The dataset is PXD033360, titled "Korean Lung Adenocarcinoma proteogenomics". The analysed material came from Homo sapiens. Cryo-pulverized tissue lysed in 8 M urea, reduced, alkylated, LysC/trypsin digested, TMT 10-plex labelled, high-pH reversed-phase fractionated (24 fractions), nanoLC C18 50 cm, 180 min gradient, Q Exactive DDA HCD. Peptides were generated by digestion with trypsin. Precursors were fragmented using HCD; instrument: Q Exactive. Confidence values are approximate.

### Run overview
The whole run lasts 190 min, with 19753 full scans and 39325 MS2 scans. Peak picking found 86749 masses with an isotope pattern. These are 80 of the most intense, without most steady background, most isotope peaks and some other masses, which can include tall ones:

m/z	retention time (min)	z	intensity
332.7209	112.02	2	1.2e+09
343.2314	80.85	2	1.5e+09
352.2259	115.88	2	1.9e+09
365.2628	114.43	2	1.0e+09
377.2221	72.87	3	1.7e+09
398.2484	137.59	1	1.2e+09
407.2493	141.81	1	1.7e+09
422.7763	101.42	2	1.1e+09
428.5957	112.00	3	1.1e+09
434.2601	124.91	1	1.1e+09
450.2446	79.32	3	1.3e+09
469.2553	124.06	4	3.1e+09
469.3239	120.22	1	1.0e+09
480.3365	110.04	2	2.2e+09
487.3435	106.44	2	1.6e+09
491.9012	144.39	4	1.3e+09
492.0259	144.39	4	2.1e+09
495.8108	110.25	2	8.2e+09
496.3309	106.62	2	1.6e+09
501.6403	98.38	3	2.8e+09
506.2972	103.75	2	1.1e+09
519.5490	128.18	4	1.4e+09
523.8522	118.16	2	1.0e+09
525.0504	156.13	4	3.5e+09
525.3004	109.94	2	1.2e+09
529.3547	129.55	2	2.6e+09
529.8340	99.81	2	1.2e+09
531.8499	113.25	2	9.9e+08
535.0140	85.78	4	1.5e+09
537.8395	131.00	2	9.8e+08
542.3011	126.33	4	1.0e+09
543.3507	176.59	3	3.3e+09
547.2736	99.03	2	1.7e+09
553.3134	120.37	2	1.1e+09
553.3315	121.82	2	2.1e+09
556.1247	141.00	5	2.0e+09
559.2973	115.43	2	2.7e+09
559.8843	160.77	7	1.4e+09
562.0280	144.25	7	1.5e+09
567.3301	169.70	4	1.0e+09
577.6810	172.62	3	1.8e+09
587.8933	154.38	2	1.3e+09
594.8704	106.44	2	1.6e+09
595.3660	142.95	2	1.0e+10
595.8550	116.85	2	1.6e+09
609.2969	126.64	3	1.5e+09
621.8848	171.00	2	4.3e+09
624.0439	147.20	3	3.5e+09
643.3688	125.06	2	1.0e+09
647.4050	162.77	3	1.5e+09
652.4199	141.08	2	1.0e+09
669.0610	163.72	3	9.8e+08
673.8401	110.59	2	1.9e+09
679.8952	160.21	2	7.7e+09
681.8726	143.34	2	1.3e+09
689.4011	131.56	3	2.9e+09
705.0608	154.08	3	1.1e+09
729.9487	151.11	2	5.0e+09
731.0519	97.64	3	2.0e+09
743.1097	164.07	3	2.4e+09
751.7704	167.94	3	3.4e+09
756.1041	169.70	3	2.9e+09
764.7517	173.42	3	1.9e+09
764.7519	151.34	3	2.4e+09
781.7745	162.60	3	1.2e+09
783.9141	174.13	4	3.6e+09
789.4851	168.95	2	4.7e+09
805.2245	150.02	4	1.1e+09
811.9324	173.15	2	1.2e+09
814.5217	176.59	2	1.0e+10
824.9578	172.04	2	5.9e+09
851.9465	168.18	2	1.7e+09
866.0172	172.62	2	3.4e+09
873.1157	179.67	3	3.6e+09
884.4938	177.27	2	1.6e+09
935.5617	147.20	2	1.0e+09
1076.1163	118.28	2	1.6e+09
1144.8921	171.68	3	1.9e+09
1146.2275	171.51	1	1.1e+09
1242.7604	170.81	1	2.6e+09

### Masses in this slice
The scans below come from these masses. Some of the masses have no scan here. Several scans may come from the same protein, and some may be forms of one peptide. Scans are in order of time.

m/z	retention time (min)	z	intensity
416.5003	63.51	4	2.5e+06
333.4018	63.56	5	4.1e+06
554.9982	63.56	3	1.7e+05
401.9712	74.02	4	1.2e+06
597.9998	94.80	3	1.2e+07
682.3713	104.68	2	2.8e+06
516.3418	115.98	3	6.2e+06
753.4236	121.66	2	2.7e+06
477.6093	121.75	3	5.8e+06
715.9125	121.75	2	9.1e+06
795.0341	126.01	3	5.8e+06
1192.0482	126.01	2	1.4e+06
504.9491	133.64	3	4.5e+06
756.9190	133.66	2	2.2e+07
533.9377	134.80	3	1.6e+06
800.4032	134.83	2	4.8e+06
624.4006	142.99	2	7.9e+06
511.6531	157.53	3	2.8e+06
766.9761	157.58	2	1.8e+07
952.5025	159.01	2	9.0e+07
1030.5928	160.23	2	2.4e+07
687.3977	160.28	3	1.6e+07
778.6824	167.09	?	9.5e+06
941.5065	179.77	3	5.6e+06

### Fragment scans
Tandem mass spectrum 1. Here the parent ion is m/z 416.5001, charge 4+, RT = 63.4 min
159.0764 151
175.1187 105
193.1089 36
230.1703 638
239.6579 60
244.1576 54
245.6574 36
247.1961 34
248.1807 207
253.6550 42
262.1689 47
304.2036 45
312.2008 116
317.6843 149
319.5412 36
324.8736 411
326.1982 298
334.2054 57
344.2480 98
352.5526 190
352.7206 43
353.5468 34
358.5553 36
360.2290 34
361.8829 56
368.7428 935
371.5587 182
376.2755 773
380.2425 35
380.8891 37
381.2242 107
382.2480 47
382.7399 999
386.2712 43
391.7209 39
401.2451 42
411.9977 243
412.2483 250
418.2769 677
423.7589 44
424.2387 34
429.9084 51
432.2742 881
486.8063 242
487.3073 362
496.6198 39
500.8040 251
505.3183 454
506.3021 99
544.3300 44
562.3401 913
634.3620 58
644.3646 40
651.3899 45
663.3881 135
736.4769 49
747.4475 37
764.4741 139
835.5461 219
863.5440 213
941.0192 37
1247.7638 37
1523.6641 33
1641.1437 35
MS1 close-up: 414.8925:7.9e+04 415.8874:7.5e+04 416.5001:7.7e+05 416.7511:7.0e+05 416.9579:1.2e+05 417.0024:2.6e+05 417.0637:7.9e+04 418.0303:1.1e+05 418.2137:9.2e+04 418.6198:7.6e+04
Possible identities:
- (tmt)-RHQLVHTGEK(tmt), 0.99
Identified fragments: 159.08 int TG, 230.17 whole tag, 244.16 y2-H2O²⁺, 253.66 b2-NH3²⁺, 262.17 b2²⁺, 317.68 b3-NH3²⁺, 326.20 b3²⁺, 334.21 b6³⁺, 376.28 y1, 380.89 y8³⁺, 382.74 b4²⁺, 386.27 b1, 391.72 y5-H2O²⁺, 412.00 precursor-H2O⁴⁺, 412.25 precursor-NH3⁴⁺, 423.76 b5-NH3²⁺, 429.91 b9³⁺, 432.27 b5²⁺, 487.31 y2-H2O, 500.80 b6²⁺, 505.32 y2, 506.30 b2-NH3, 544.33 y3-H2O, 562.34 y3, 634.36 b3-NH3, 644.36 b9²⁺, 651.39 b3, 663.39 y4, 736.48 a4, 747.45 b4-NH3, 764.47 b4, 835.55 a5, 863.54 b5

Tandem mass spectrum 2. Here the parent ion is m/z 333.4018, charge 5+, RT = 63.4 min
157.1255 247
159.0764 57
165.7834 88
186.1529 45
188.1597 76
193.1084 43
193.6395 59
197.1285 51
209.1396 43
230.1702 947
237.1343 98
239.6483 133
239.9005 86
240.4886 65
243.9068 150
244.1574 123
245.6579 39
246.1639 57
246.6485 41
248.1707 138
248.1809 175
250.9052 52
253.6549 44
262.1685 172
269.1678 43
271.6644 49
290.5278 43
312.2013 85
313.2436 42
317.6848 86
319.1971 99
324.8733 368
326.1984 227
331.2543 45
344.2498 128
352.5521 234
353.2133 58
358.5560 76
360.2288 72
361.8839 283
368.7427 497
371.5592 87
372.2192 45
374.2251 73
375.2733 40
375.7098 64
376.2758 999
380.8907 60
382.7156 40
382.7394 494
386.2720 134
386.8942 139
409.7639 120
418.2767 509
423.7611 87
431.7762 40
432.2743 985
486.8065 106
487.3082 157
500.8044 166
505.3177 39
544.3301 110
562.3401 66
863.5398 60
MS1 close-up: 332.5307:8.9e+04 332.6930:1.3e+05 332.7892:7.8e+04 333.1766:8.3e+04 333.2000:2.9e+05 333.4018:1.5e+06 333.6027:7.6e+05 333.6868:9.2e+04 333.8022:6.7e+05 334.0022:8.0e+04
Same neutral mass as scan 1, in a different charge state and at about the same time. The peaks in common include that scan's b4²⁺, b5, b5²⁺, b6²⁺, y1, y2, y3 and y8³⁺.
Possible identities:
- (tmt)-RHQLVHTGEK(tmt), 0.99
Identified fragments: 159.08 int TG, 193.64 b1²⁺, 209.14 int VH-CO, 230.17 whole tag, 237.13 int VH, 244.16 y2-H2O²⁺, 253.65 b2-NH3²⁺, 262.17 b2²⁺, 317.68 b3-NH3²⁺, 326.20 b3²⁺, 374.23 b4-NH3²⁺, 376.28 y1, 380.89 y8³⁺, 382.74 b4²⁺, 386.27 b1, 386.89 b8³⁺, 423.76 b5-NH3²⁺, 432.27 b5²⁺, 487.31 y2-H2O, 500.80 b6²⁺, 505.32 y2, 544.33 y3-H2O, 562.34 y3, 863.54 b5

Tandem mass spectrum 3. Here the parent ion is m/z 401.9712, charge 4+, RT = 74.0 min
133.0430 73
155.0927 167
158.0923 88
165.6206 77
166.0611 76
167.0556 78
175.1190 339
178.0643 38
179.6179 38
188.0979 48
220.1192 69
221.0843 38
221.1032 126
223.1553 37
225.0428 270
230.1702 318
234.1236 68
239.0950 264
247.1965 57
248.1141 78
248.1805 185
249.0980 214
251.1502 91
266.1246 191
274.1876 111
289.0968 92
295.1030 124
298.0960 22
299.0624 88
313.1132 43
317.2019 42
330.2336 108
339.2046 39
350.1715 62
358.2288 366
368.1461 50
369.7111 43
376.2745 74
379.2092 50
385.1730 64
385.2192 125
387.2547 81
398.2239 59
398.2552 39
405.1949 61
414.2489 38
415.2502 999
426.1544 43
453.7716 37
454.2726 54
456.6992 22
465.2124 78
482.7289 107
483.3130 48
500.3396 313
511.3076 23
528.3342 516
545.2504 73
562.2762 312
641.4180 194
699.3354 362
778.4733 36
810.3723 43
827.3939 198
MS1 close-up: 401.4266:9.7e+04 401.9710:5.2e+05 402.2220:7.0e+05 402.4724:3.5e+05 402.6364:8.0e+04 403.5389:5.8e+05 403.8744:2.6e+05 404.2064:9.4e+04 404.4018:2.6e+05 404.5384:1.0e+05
Possible identities:
- (tmt)-QGLIHQHC(cam)QVR, 0.99
Identified fragments: 133.04 C(cam) immonium, 158.09 y1-NH3, 175.12 y1, 223.16 int IH-CO, 230.17 whole tag, 251.15 int IH, 266.12 int HQ, 274.19 y2, 289.10 int C(cam)Q, 298.10 int HC(cam), 330.23 a1, 350.17 y5²⁺, 358.23 b1, 379.21 int IHQ, 385.22 y3-NH3, 387.25 a2, 398.22 b2-NH3, 415.25 b2, 426.15 int QHC(cam), 453.77 b6²⁺, 482.73 y7²⁺, 500.34 a3, 511.31 b3-NH3, 528.33 b3, 545.25 y4-NH3, 562.28 y4, 641.42 b4, 699.34 y5, 778.47 b5, 810.37 y6-NH3, 827.39 y6

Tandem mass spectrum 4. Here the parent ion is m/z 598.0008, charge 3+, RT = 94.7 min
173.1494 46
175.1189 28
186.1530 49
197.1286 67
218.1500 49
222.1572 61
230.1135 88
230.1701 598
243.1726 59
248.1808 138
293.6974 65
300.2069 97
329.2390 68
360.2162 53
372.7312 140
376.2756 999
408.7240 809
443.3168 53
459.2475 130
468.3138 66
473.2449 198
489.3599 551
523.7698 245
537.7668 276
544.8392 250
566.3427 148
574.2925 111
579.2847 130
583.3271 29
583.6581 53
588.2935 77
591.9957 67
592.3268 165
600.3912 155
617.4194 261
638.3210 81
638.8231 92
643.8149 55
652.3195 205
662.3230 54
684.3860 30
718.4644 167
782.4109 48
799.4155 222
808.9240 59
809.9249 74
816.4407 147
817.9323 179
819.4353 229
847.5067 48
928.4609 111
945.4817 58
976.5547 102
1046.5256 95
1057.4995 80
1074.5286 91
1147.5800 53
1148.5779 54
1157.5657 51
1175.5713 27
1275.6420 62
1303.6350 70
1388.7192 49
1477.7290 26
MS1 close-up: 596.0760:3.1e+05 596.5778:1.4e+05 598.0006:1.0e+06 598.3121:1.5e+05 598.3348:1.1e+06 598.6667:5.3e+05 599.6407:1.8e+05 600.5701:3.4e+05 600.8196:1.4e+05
Possible identities:
- (tmt)-VRESDEETQIK(tmt), 0.99
Identified fragments: 230.11 int TQ, 230.17 whole tag, 243.17 b2²⁺, 329.24 b1, 376.28 y1, 408.72 b5²⁺, 468.31 b2-NH3, 473.24 b6²⁺, 489.36 y2, 537.77 b7²⁺, 579.28 b8-H2O²⁺, 588.29 b8²⁺, 592.00 precursor-H2O³⁺, 592.33 precursor-NH3³⁺, 600.39 y3-NH3, 617.42 y3, 652.32 b9²⁺, 684.39 b4-NH3, 718.46 y4, 799.42 b5-NH3, 816.44 b5, 847.51 y5, 928.46 b6-NH3, 945.48 b6, 976.55 y6, 1046.53 a7, 1057.50 b7-NH3, 1074.53 b7, 1147.58 a8, 1148.58 a8+i, 1157.57 b8-H2O, 1175.57 b8, 1275.64 a9, 1303.64 b9

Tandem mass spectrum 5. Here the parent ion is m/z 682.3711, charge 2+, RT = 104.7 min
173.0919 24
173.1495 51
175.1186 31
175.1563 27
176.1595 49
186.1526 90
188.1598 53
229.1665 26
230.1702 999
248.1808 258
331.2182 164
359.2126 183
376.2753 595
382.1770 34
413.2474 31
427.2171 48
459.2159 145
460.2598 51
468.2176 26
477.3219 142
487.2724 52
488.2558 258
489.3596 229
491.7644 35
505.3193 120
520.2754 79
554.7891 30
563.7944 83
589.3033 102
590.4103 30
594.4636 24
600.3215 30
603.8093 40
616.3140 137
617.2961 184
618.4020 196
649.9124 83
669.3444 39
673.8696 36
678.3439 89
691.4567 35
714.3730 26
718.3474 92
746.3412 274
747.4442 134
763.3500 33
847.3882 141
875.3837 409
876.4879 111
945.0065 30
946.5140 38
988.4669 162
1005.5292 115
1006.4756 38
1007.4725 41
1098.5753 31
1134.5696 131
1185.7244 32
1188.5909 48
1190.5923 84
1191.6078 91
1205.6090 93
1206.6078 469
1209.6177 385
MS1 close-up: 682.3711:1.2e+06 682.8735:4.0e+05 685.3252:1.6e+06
Possible identities:
- (tmt)-EEEEELK(tmt), 0.99
Identified fragments: 230.17 whole tag, 331.22 a1, 359.21 b1, 376.28 y1, 460.26 a2, 488.26 b2, 489.36 y2, 589.30 a3, 617.30 b3, 618.40 y3, 718.35 a4, 746.34 b4, 747.44 y4, 847.39 a5, 875.38 b5, 876.49 y5, 988.47 b6, 1005.53 y6

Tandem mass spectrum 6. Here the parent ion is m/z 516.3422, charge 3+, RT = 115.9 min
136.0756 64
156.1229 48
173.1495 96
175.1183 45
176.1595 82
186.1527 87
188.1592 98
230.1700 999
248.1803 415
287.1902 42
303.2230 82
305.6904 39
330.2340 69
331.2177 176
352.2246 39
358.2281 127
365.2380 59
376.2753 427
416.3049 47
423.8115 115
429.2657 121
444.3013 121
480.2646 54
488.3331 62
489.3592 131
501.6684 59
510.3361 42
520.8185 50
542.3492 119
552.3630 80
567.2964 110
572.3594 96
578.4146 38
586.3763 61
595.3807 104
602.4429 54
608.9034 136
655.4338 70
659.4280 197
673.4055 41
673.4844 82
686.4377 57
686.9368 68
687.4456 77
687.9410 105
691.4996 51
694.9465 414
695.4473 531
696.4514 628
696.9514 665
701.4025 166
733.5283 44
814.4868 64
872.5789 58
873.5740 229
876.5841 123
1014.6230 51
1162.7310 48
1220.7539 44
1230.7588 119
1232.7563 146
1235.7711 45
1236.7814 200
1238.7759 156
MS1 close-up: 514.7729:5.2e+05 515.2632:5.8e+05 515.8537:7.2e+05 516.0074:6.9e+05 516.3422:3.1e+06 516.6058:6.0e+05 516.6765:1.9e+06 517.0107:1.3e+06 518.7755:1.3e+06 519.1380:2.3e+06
Possible identities:
- (tmt)-TLQELK(tmt)K(tmt), 0.99
Identified fragments: 230.17 whole tag, 303.22 a1, 331.22 b1, 376.28 y1, 416.30 a2, 423.81 y3²⁺, 444.30 b2, 488.33 y4²⁺, 510.34 precursor-H2O³⁺, 552.36 y5²⁺, 572.36 b3, 586.38 b6²⁺, 608.90 y6²⁺, 673.41 a4, 701.40 b4, 733.53 y2, 814.49 b5

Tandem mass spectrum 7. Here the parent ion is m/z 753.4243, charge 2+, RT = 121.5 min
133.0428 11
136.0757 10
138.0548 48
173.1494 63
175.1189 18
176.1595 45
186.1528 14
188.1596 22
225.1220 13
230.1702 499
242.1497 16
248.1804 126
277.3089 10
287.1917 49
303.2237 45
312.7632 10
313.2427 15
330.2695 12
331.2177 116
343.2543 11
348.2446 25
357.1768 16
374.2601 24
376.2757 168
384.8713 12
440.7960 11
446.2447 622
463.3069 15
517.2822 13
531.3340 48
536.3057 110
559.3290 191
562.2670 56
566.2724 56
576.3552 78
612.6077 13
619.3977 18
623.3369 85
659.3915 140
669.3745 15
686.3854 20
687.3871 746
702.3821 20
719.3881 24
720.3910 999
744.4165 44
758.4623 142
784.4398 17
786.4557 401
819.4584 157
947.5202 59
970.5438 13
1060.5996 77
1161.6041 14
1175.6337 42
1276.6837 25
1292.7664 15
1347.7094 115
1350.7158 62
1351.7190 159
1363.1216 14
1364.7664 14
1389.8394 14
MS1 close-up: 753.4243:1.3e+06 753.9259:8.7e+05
Possible identities:
- (tmt)-TDLQVPSC(cam)K(tmt), 0.99
Identified fragments: 133.04 C(cam) immonium, 230.17 whole tag, 242.15 int LQ, 303.22 a1, 331.22 b1, 357.18 int DLQ, 376.28 y1, 446.24 b2, 531.33 a3, 536.31 y2, 559.33 b3, 623.34 y3, 659.39 a4, 669.37 b4-H2O, 687.39 b4, 702.38 y4-H2O, 720.39 y4, 744.42 precursor-H2O²⁺, 758.46 a5, 786.46 b5, 819.46 y5, 947.52 y6, 970.54 b7, 1060.60 y7, 1175.63 y8

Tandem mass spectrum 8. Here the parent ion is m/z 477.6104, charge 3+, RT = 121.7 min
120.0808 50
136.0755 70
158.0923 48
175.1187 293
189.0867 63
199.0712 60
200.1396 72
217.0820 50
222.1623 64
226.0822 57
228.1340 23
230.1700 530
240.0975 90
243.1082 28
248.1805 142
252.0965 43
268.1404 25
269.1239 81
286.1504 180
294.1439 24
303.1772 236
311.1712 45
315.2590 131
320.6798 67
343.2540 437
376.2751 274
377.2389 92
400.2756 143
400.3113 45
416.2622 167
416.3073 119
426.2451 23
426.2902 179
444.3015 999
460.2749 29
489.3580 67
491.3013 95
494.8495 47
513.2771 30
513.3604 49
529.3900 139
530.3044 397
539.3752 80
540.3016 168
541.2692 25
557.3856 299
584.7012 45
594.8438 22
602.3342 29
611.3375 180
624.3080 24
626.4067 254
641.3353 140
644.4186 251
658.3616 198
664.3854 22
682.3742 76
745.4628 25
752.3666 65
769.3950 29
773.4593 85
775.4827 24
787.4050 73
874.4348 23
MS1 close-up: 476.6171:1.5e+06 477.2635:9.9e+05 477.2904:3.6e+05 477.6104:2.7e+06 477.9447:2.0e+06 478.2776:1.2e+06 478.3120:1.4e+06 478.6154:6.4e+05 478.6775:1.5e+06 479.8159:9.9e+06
Possible identities:
- (tmt)-LTISEQNIQR, 0.99
Identified fragments: 158.09 y1-NH3, 175.12 y1, 189.09 int SE-CO, 199.07 int SE-H2O, 200.14 int NI-CO, 217.08 int SE, 228.13 int NI, 230.17 whole tag, 243.11 int QN, 286.15 y2-NH3, 303.18 y2, 315.26 a1, 343.25 b1, 416.26 y3, 416.31 a2, 426.29 b2-H2O, 444.30 b2, 513.28 y4-NH3, 529.39 a3, 530.30 y4, 539.38 b3-H2O, 557.39 b3, 626.41 b4-H2O, 641.34 y5-NH3, 644.42 b4, 658.36 y5, 745.46 a5, 769.40 y6-H2O, 773.46 b5, 787.41 y6, 874.43 y7

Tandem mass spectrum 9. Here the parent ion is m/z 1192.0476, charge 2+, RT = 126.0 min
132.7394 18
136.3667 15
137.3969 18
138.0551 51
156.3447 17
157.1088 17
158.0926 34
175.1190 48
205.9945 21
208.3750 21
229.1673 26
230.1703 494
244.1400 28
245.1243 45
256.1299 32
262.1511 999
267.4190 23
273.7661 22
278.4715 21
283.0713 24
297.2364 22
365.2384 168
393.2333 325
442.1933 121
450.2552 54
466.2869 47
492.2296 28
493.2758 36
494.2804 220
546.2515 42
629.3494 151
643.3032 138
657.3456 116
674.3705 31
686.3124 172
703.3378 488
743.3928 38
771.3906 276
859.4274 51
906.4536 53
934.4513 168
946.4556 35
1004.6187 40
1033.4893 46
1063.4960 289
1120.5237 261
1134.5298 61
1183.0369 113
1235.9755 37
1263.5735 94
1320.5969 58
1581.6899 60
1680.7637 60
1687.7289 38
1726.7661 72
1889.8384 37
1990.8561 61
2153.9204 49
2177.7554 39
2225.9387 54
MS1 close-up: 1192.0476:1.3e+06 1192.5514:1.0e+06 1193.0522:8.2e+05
Possible identities:
- (tmt)-YTYNYEAESSSGVPGTADSR, 0.99
Identified fragments: 157.11 y1-H2O, 158.09 y1-NH3, 175.12 y1, 230.17 whole tag, 244.14 y2-H2O, 245.12 y2-NH3, 256.13 int PGT, 262.15 y2, 365.24 a1, 393.23 b1, 442.19 int PGTAD, 466.29 a2, 494.28 b2, 629.35 a3, 657.35 b3, 686.31 y7-NH3, 703.34 y7, 743.39 a4, 771.39 b4, 859.43 y9, 906.45 a5, 934.45 b5, 946.46 y10, 1033.49 y11, 1063.50 b6, 1120.52 y12, 1134.53 b7, 1183.04 precursor-H2O²⁺, 1263.57 b8, 1320.60 y14, 1581.69 b12, 1680.76 b13, 1726.77 y17, 1990.86 y19

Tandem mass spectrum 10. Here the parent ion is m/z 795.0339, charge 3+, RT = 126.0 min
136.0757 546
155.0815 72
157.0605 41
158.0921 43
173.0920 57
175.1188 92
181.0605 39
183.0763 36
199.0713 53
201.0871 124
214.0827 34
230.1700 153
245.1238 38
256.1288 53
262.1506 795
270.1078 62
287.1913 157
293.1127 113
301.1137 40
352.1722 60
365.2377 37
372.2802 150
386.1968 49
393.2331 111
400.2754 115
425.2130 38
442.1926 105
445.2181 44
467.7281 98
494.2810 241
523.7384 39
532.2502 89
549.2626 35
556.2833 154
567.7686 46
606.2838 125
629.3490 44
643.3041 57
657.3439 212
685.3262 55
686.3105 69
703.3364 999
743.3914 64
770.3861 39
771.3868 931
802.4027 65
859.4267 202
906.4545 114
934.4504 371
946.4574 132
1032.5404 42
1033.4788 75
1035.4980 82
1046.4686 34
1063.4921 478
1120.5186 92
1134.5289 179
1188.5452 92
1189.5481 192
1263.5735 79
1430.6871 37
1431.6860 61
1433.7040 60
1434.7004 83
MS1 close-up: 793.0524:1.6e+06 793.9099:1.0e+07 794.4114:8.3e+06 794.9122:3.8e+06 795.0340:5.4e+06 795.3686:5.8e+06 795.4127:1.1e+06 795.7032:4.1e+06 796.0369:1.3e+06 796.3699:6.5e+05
The same neutral mass as scan 9, at another charge and at about the same time. Recurring here: scan 9's b7, b8, y1, y2, y7, y9, y10 and y12.
Possible identities:
- (tmt)-YTYNYEAESSSGVPGTADSR, 0.99
Identified fragments: 136.08 Y immonium, 155.08 int PG, 158.09 y1-NH3, 173.09 int TA, 175.12 y1, 183.08 int EA-H2O, 201.09 int EA, 230.17 whole tag, 245.12 y2-NH3, 256.13 int PGT, 262.15 y2, 293.11 int YE, 352.17 y7²⁺, 365.24 a1, 393.23 b1, 442.19 int PGTAD, 494.28 b2, 549.26 y5, 606.28 y6, 629.35 a3, 657.34 b3, 685.33 y7-H2O, 686.31 y7-NH3, 703.34 y7, 743.39 a4, 771.39 b4, 802.40 y8, 859.43 y9, 906.45 a5, 934.45 b5, 946.46 y10, 1035.50 a6, 1046.47 b6-NH3, 1063.49 b6, 1120.52 y12, 1134.53 b7, 1263.57 b8

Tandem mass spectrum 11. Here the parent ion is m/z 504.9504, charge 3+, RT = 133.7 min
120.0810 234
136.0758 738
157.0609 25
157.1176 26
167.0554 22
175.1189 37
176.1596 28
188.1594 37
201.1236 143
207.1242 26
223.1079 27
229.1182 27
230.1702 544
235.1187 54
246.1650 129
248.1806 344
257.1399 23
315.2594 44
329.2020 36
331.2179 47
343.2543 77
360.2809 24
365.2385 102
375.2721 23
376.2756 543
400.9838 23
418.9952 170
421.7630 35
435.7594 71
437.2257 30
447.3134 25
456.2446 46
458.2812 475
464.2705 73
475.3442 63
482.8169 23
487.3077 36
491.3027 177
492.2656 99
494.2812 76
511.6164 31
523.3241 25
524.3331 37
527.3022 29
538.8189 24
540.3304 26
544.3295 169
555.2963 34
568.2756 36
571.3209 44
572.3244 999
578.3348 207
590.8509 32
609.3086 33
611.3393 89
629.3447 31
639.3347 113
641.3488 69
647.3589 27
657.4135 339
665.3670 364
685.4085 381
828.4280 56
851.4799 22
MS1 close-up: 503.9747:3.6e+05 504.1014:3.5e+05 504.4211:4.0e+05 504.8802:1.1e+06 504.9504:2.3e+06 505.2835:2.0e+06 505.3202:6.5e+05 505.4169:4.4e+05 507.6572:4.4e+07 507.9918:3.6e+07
Possible identities:
- (tmt)-LDNIYSSDK(tmt), 0.99
Identified fragments: 136.08 Y immonium, 230.17 whole tag, 315.26 a1, 343.25 b1, 376.28 y1, 458.28 b2, 491.30 y2, 544.33 a3, 555.30 b3-NH3, 572.32 b3, 578.33 y3, 647.36 y4-H2O, 657.41 a4, 665.37 y4, 685.41 b4, 828.43 y5

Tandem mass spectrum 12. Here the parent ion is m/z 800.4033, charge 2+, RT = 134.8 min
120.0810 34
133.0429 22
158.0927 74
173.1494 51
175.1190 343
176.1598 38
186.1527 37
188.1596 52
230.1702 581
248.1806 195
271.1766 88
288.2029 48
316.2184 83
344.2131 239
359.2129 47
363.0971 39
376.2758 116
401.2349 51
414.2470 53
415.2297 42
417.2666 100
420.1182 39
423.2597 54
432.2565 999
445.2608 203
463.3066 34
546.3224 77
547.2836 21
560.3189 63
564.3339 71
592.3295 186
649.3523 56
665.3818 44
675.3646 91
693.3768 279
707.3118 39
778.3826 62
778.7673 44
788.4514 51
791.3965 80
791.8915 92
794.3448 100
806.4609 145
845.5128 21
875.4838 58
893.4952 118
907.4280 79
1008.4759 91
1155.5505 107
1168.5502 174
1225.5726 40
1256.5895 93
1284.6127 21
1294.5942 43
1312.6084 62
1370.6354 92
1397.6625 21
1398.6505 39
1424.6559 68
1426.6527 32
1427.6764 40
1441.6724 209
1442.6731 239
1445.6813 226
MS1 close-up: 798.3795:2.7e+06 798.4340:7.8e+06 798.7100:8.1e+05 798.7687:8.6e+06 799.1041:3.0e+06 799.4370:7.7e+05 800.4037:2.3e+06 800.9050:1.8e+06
Possible identities:
- (tmt)-NTFTLSC(cam)DGSLR, 0.99
Identified fragments: 120.08 F immonium, 133.04 C(cam) immonium, 158.09 y1-NH3, 175.12 y1, 230.17 whole tag, 271.18 y2-NH3, 288.20 y2, 316.22 a1, 344.21 b1, 363.10 int SC(cam)D, 414.25 y4-H2O, 415.23 y4-NH3, 417.27 a2, 420.12 int SC(cam)DG, 432.26 y4, 445.26 b2, 547.28 y5, 564.33 a3, 592.33 b3, 665.38 a4, 675.36 b4-H2O, 693.38 b4, 707.31 y6, 788.45 b5-H2O, 791.40 precursor-H2O²⁺, 791.89 precursor-NH3²⁺, 794.34 y7, 806.46 b5, 875.48 b6-H2O, 893.50 b6, 907.43 y8, 1008.48 y9, 1155.55 y10, 1168.55 b8, 1225.57 b9, 1256.59 y11, 1284.61 a10, 1294.59 b10-H2O, 1312.61 b10

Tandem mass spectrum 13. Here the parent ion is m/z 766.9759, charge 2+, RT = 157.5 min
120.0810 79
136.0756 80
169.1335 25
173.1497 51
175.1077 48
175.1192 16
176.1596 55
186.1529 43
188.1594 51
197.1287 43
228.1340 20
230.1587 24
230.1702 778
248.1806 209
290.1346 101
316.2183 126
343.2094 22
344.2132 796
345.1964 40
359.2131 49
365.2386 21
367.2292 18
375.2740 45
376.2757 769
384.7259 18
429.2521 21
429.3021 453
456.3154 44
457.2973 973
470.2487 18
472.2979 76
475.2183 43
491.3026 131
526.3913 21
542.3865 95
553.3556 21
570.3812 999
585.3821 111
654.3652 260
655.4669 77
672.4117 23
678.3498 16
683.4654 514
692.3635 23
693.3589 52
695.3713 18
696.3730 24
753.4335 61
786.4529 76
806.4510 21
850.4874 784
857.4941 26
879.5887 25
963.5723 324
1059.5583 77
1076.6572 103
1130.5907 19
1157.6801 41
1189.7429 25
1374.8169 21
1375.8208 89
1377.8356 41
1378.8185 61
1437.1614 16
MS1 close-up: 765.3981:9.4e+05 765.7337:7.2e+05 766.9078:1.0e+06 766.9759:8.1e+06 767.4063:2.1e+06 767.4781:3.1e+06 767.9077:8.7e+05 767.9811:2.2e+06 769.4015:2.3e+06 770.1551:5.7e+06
Possible identities:
- (tmt)-NIILPVYDK(tmt), 0.99
Identified fragments: 136.08 Y immonium, 169.13 int PV-CO, 197.13 int PV, 230.17 whole tag, 316.22 a1, 344.21 b1, 376.28 y1, 429.30 a2, 457.30 b2, 475.22 int PVYD, 491.30 y2, 542.39 a3, 553.36 b3-NH3, 570.38 b3, 654.37 y3, 655.47 a4, 683.47 b4, 753.43 y4, 850.49 y5, 879.59 b6, 963.57 y6, 1076.66 y7, 1157.68 b8, 1189.74 y8

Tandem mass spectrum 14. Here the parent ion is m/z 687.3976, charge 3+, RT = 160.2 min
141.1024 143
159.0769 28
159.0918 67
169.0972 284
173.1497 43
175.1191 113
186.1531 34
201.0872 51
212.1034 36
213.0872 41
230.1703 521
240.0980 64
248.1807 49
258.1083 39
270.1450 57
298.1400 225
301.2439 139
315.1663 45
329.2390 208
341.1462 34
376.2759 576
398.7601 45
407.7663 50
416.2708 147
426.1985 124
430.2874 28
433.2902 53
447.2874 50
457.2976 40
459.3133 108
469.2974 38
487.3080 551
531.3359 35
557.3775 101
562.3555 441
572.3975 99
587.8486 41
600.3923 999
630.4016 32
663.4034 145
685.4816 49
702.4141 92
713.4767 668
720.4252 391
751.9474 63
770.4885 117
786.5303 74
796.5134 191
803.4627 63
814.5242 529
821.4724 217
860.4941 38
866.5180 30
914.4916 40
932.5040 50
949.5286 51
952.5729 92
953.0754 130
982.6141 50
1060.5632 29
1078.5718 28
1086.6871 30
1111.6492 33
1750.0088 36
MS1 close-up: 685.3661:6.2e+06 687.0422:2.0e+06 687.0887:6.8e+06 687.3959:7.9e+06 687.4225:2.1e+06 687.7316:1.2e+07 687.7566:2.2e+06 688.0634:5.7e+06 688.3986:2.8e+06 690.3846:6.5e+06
Possible identities:
- (tmt)-VSALLTPAEQTGTWK(tmt), 0.99
Identified fragments: 141.10 int PA-CO, 159.08 int SA, 159.09 W immonium, 169.10 int PA, 201.09 int AE, 230.17 whole tag, 240.10 int EQ-H2O, 258.11 int EQ, 270.15 int TPA, 298.14 int PAE, 301.24 a1, 329.24 b1, 376.28 y1, 416.27 b2, 426.20 int PAEQ, 459.31 a3, 469.30 b3-H2O, 487.31 b3, 562.36 y2, 572.40 a4, 600.39 b4, 663.40 y3, 685.48 a5, 702.41 y4-H2O, 713.48 b5, 720.43 y4, 786.53 a6, 796.51 b6-H2O, 803.46 y5-H2O, 814.52 b6, 821.47 y5, 932.50 y6-NH3, 949.53 y6, 982.61 b8, 1060.56 y7-H2O, 1078.57 y7, 1111.65 b9
Likely also present: (tmt)-VTTVTEIGK(tmt)DVIGLR/3 at m/z 687.09, with 175.12 y1, 430.29 b2, 531.34 b3, 557.38 y5, 630.40 b4, 860.49 b6, 1086.69 y8

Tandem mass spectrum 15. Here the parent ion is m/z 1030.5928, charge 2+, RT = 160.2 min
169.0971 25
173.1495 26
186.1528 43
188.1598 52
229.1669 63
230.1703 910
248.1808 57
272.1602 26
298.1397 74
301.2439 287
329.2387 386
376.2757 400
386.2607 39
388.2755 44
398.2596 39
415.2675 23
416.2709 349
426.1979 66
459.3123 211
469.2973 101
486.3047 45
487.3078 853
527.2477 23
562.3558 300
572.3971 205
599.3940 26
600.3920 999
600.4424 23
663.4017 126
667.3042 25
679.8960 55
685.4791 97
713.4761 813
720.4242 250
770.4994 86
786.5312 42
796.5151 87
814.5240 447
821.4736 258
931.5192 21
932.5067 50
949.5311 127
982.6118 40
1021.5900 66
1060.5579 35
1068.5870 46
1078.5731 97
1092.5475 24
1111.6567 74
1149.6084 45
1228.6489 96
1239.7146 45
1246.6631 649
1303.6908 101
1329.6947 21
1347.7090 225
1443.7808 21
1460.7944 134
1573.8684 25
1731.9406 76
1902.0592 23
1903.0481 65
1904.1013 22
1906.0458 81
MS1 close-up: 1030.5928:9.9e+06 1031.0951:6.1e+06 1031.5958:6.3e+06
Same neutral mass as scan 14, at another charge and at about the same time. Shared peaks include scan 14's b9, y1, y2, y3, y4, y5, y6 and y7.
Possible identities:
- (tmt)-VSALLTPAEQTGTWK(tmt), 0.99
Identified fragments: 169.10 int PA, 230.17 whole tag, 272.16 int SAL, 298.14 int PAE, 301.24 a1, 329.24 b1, 376.28 y1, 388.28 a2, 398.26 b2-H2O, 416.27 b2, 426.20 int PAEQ, 459.31 a3, 469.30 b3-H2O, 487.31 b3, 527.25 int PAEQT, 562.36 y2, 572.40 a4, 600.39 b4, 663.40 y3, 685.48 a5, 713.48 b5, 720.42 y4, 786.53 a6, 796.52 b6-H2O, 814.52 b6, 821.47 y5, 931.52 y6-H2O, 932.51 y6-NH3, 949.53 y6, 982.61 b8, 1021.59 precursor-H2O²⁺, 1060.56 y7-H2O, 1078.57 y7, 1111.66 b9, 1149.61 y8, 1228.65 y9-H2O, 1239.71 b10, 1246.66 y9, 1329.69 y10-H2O, 1347.71 y10, 1443.78 y11-NH3, 1460.79 y11, 1573.87 y12, 1731.94 y14

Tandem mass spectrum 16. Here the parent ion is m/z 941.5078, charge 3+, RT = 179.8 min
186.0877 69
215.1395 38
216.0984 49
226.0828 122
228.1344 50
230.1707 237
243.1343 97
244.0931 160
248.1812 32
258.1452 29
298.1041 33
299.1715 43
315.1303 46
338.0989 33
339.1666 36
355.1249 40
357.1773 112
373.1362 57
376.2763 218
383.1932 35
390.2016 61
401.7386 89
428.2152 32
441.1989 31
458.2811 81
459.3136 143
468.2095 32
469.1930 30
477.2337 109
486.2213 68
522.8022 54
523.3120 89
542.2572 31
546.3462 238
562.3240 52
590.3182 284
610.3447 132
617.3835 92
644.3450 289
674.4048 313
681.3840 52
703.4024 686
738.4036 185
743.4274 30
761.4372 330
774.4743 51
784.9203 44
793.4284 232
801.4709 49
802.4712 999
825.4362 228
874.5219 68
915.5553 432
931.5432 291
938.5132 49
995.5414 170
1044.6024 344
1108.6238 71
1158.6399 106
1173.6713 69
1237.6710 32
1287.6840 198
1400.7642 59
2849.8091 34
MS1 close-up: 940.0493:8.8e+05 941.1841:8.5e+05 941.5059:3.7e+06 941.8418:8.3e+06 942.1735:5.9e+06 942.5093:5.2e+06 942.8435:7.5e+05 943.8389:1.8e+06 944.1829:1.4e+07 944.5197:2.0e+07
Possible identities:
- (tmt)-C(cam)SLLVLENELNAELGLSGASM(ox)K(tmt), 0.99
Identified fragments: 186.09 int NA, 215.14 int LE-CO, 216.10 int SGA, 226.08 int EN-H2O, 228.13 int LN, 230.17 whole tag, 243.13 int LE, 244.09 int EN, 258.15 int GLS, 299.17 int LNA, 315.13 int NAE, 339.17 int LEN-H2O, 355.12 int ENE-H2O, 357.18 int LEN, 373.14 int ENE, 376.28 y1, 390.20 b1, 428.22 int ELNA, 459.31 y2-CH4SO, 477.23 b2, 486.22 int LENE, 523.31 y2, 546.35 y3-CH4SO, 562.32 a3, 590.32 b3, 610.34 y3, 617.38 y4-CH4SO, 674.40 y5-CH4SO, 681.38 y4, 703.40 b4, 738.40 y5, 761.44 y6-CH4SO, 774.47 a5, 802.47 b5, 825.44 y6, 874.52 y7-CH4SO, 915.56 b6, 931.54 y8-CH4SO, 938.51 y7, 995.54 y8, 1044.60 b7, 1108.62 y9, 1158.64 b8, 1173.67 y10-CH4SO, 1237.67 y10, 1287.68 b9, 1400.76 b10

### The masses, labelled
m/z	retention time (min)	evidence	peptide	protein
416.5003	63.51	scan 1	(tmt)-RHQLVHTGEK(tmt)	YY1 (or a close relative)
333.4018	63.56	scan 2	(tmt)-RHQLVHTGEK(tmt)	YY1 (or a close relative)
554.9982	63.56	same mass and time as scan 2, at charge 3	(tmt)-RHQLVHTGEK(tmt)	YY1 (or a close relative)
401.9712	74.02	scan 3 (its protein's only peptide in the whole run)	(tmt)-QGLIHQHC(cam)QVR	THADA (rests on one peptide)
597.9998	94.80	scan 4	(tmt)-VRESDEETQIK(tmt)	APOB
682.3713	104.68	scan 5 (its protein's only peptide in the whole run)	(tmt)-EEEEELK(tmt)	BARGIN (or a close relative) (rests on one peptide)
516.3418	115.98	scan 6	(tmt)-TLQELK(tmt)K(tmt)	APOB
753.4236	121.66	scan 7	(tmt)-TDLQVPSC(cam)K(tmt)	APOB
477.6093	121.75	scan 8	(tmt)-LTISEQNIQR	APOB
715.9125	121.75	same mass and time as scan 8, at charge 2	(tmt)-LTISEQNIQR	APOB
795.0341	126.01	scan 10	(tmt)-YTYNYEAESSSGVPGTADSR	APOB
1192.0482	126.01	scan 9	(tmt)-YTYNYEAESSSGVPGTADSR	APOB
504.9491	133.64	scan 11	(tmt)-LDNIYSSDK(tmt)	APOB
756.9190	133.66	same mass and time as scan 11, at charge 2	(tmt)-LDNIYSSDK(tmt)	APOB
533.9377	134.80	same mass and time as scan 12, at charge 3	(tmt)-NTFTLSC(cam)DGSLR	APOB
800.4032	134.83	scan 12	(tmt)-NTFTLSC(cam)DGSLR	APOB
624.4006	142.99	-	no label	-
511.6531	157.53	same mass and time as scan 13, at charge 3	(tmt)-NIILPVYDK(tmt)	APOB
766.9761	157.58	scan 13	(tmt)-NIILPVYDK(tmt)	APOB
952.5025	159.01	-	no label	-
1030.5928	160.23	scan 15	(tmt)-VSALLTPAEQTGTWK(tmt)	APOB
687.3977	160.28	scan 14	(tmt)-VSALLTPAEQTGTWK(tmt)	APOB
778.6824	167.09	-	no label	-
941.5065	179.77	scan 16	(tmt)-C(cam)SLLVLENELNAELGLSGASM(ox)K(tmt)	APOB

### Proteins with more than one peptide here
- Scans 4, 6, 7, 8, 9, 10, 11, 12, 13, 14, 15 and 16: 10 peptides of Apolipoprotein B-100 (APOB, P04114). These scans cover residues 52-71, 328-344, 1416-1427, 1662-1683, 1770-1778, 1968-1982, 3674-3682, 3754-3762 and 4045-4055 of its 4563 residues.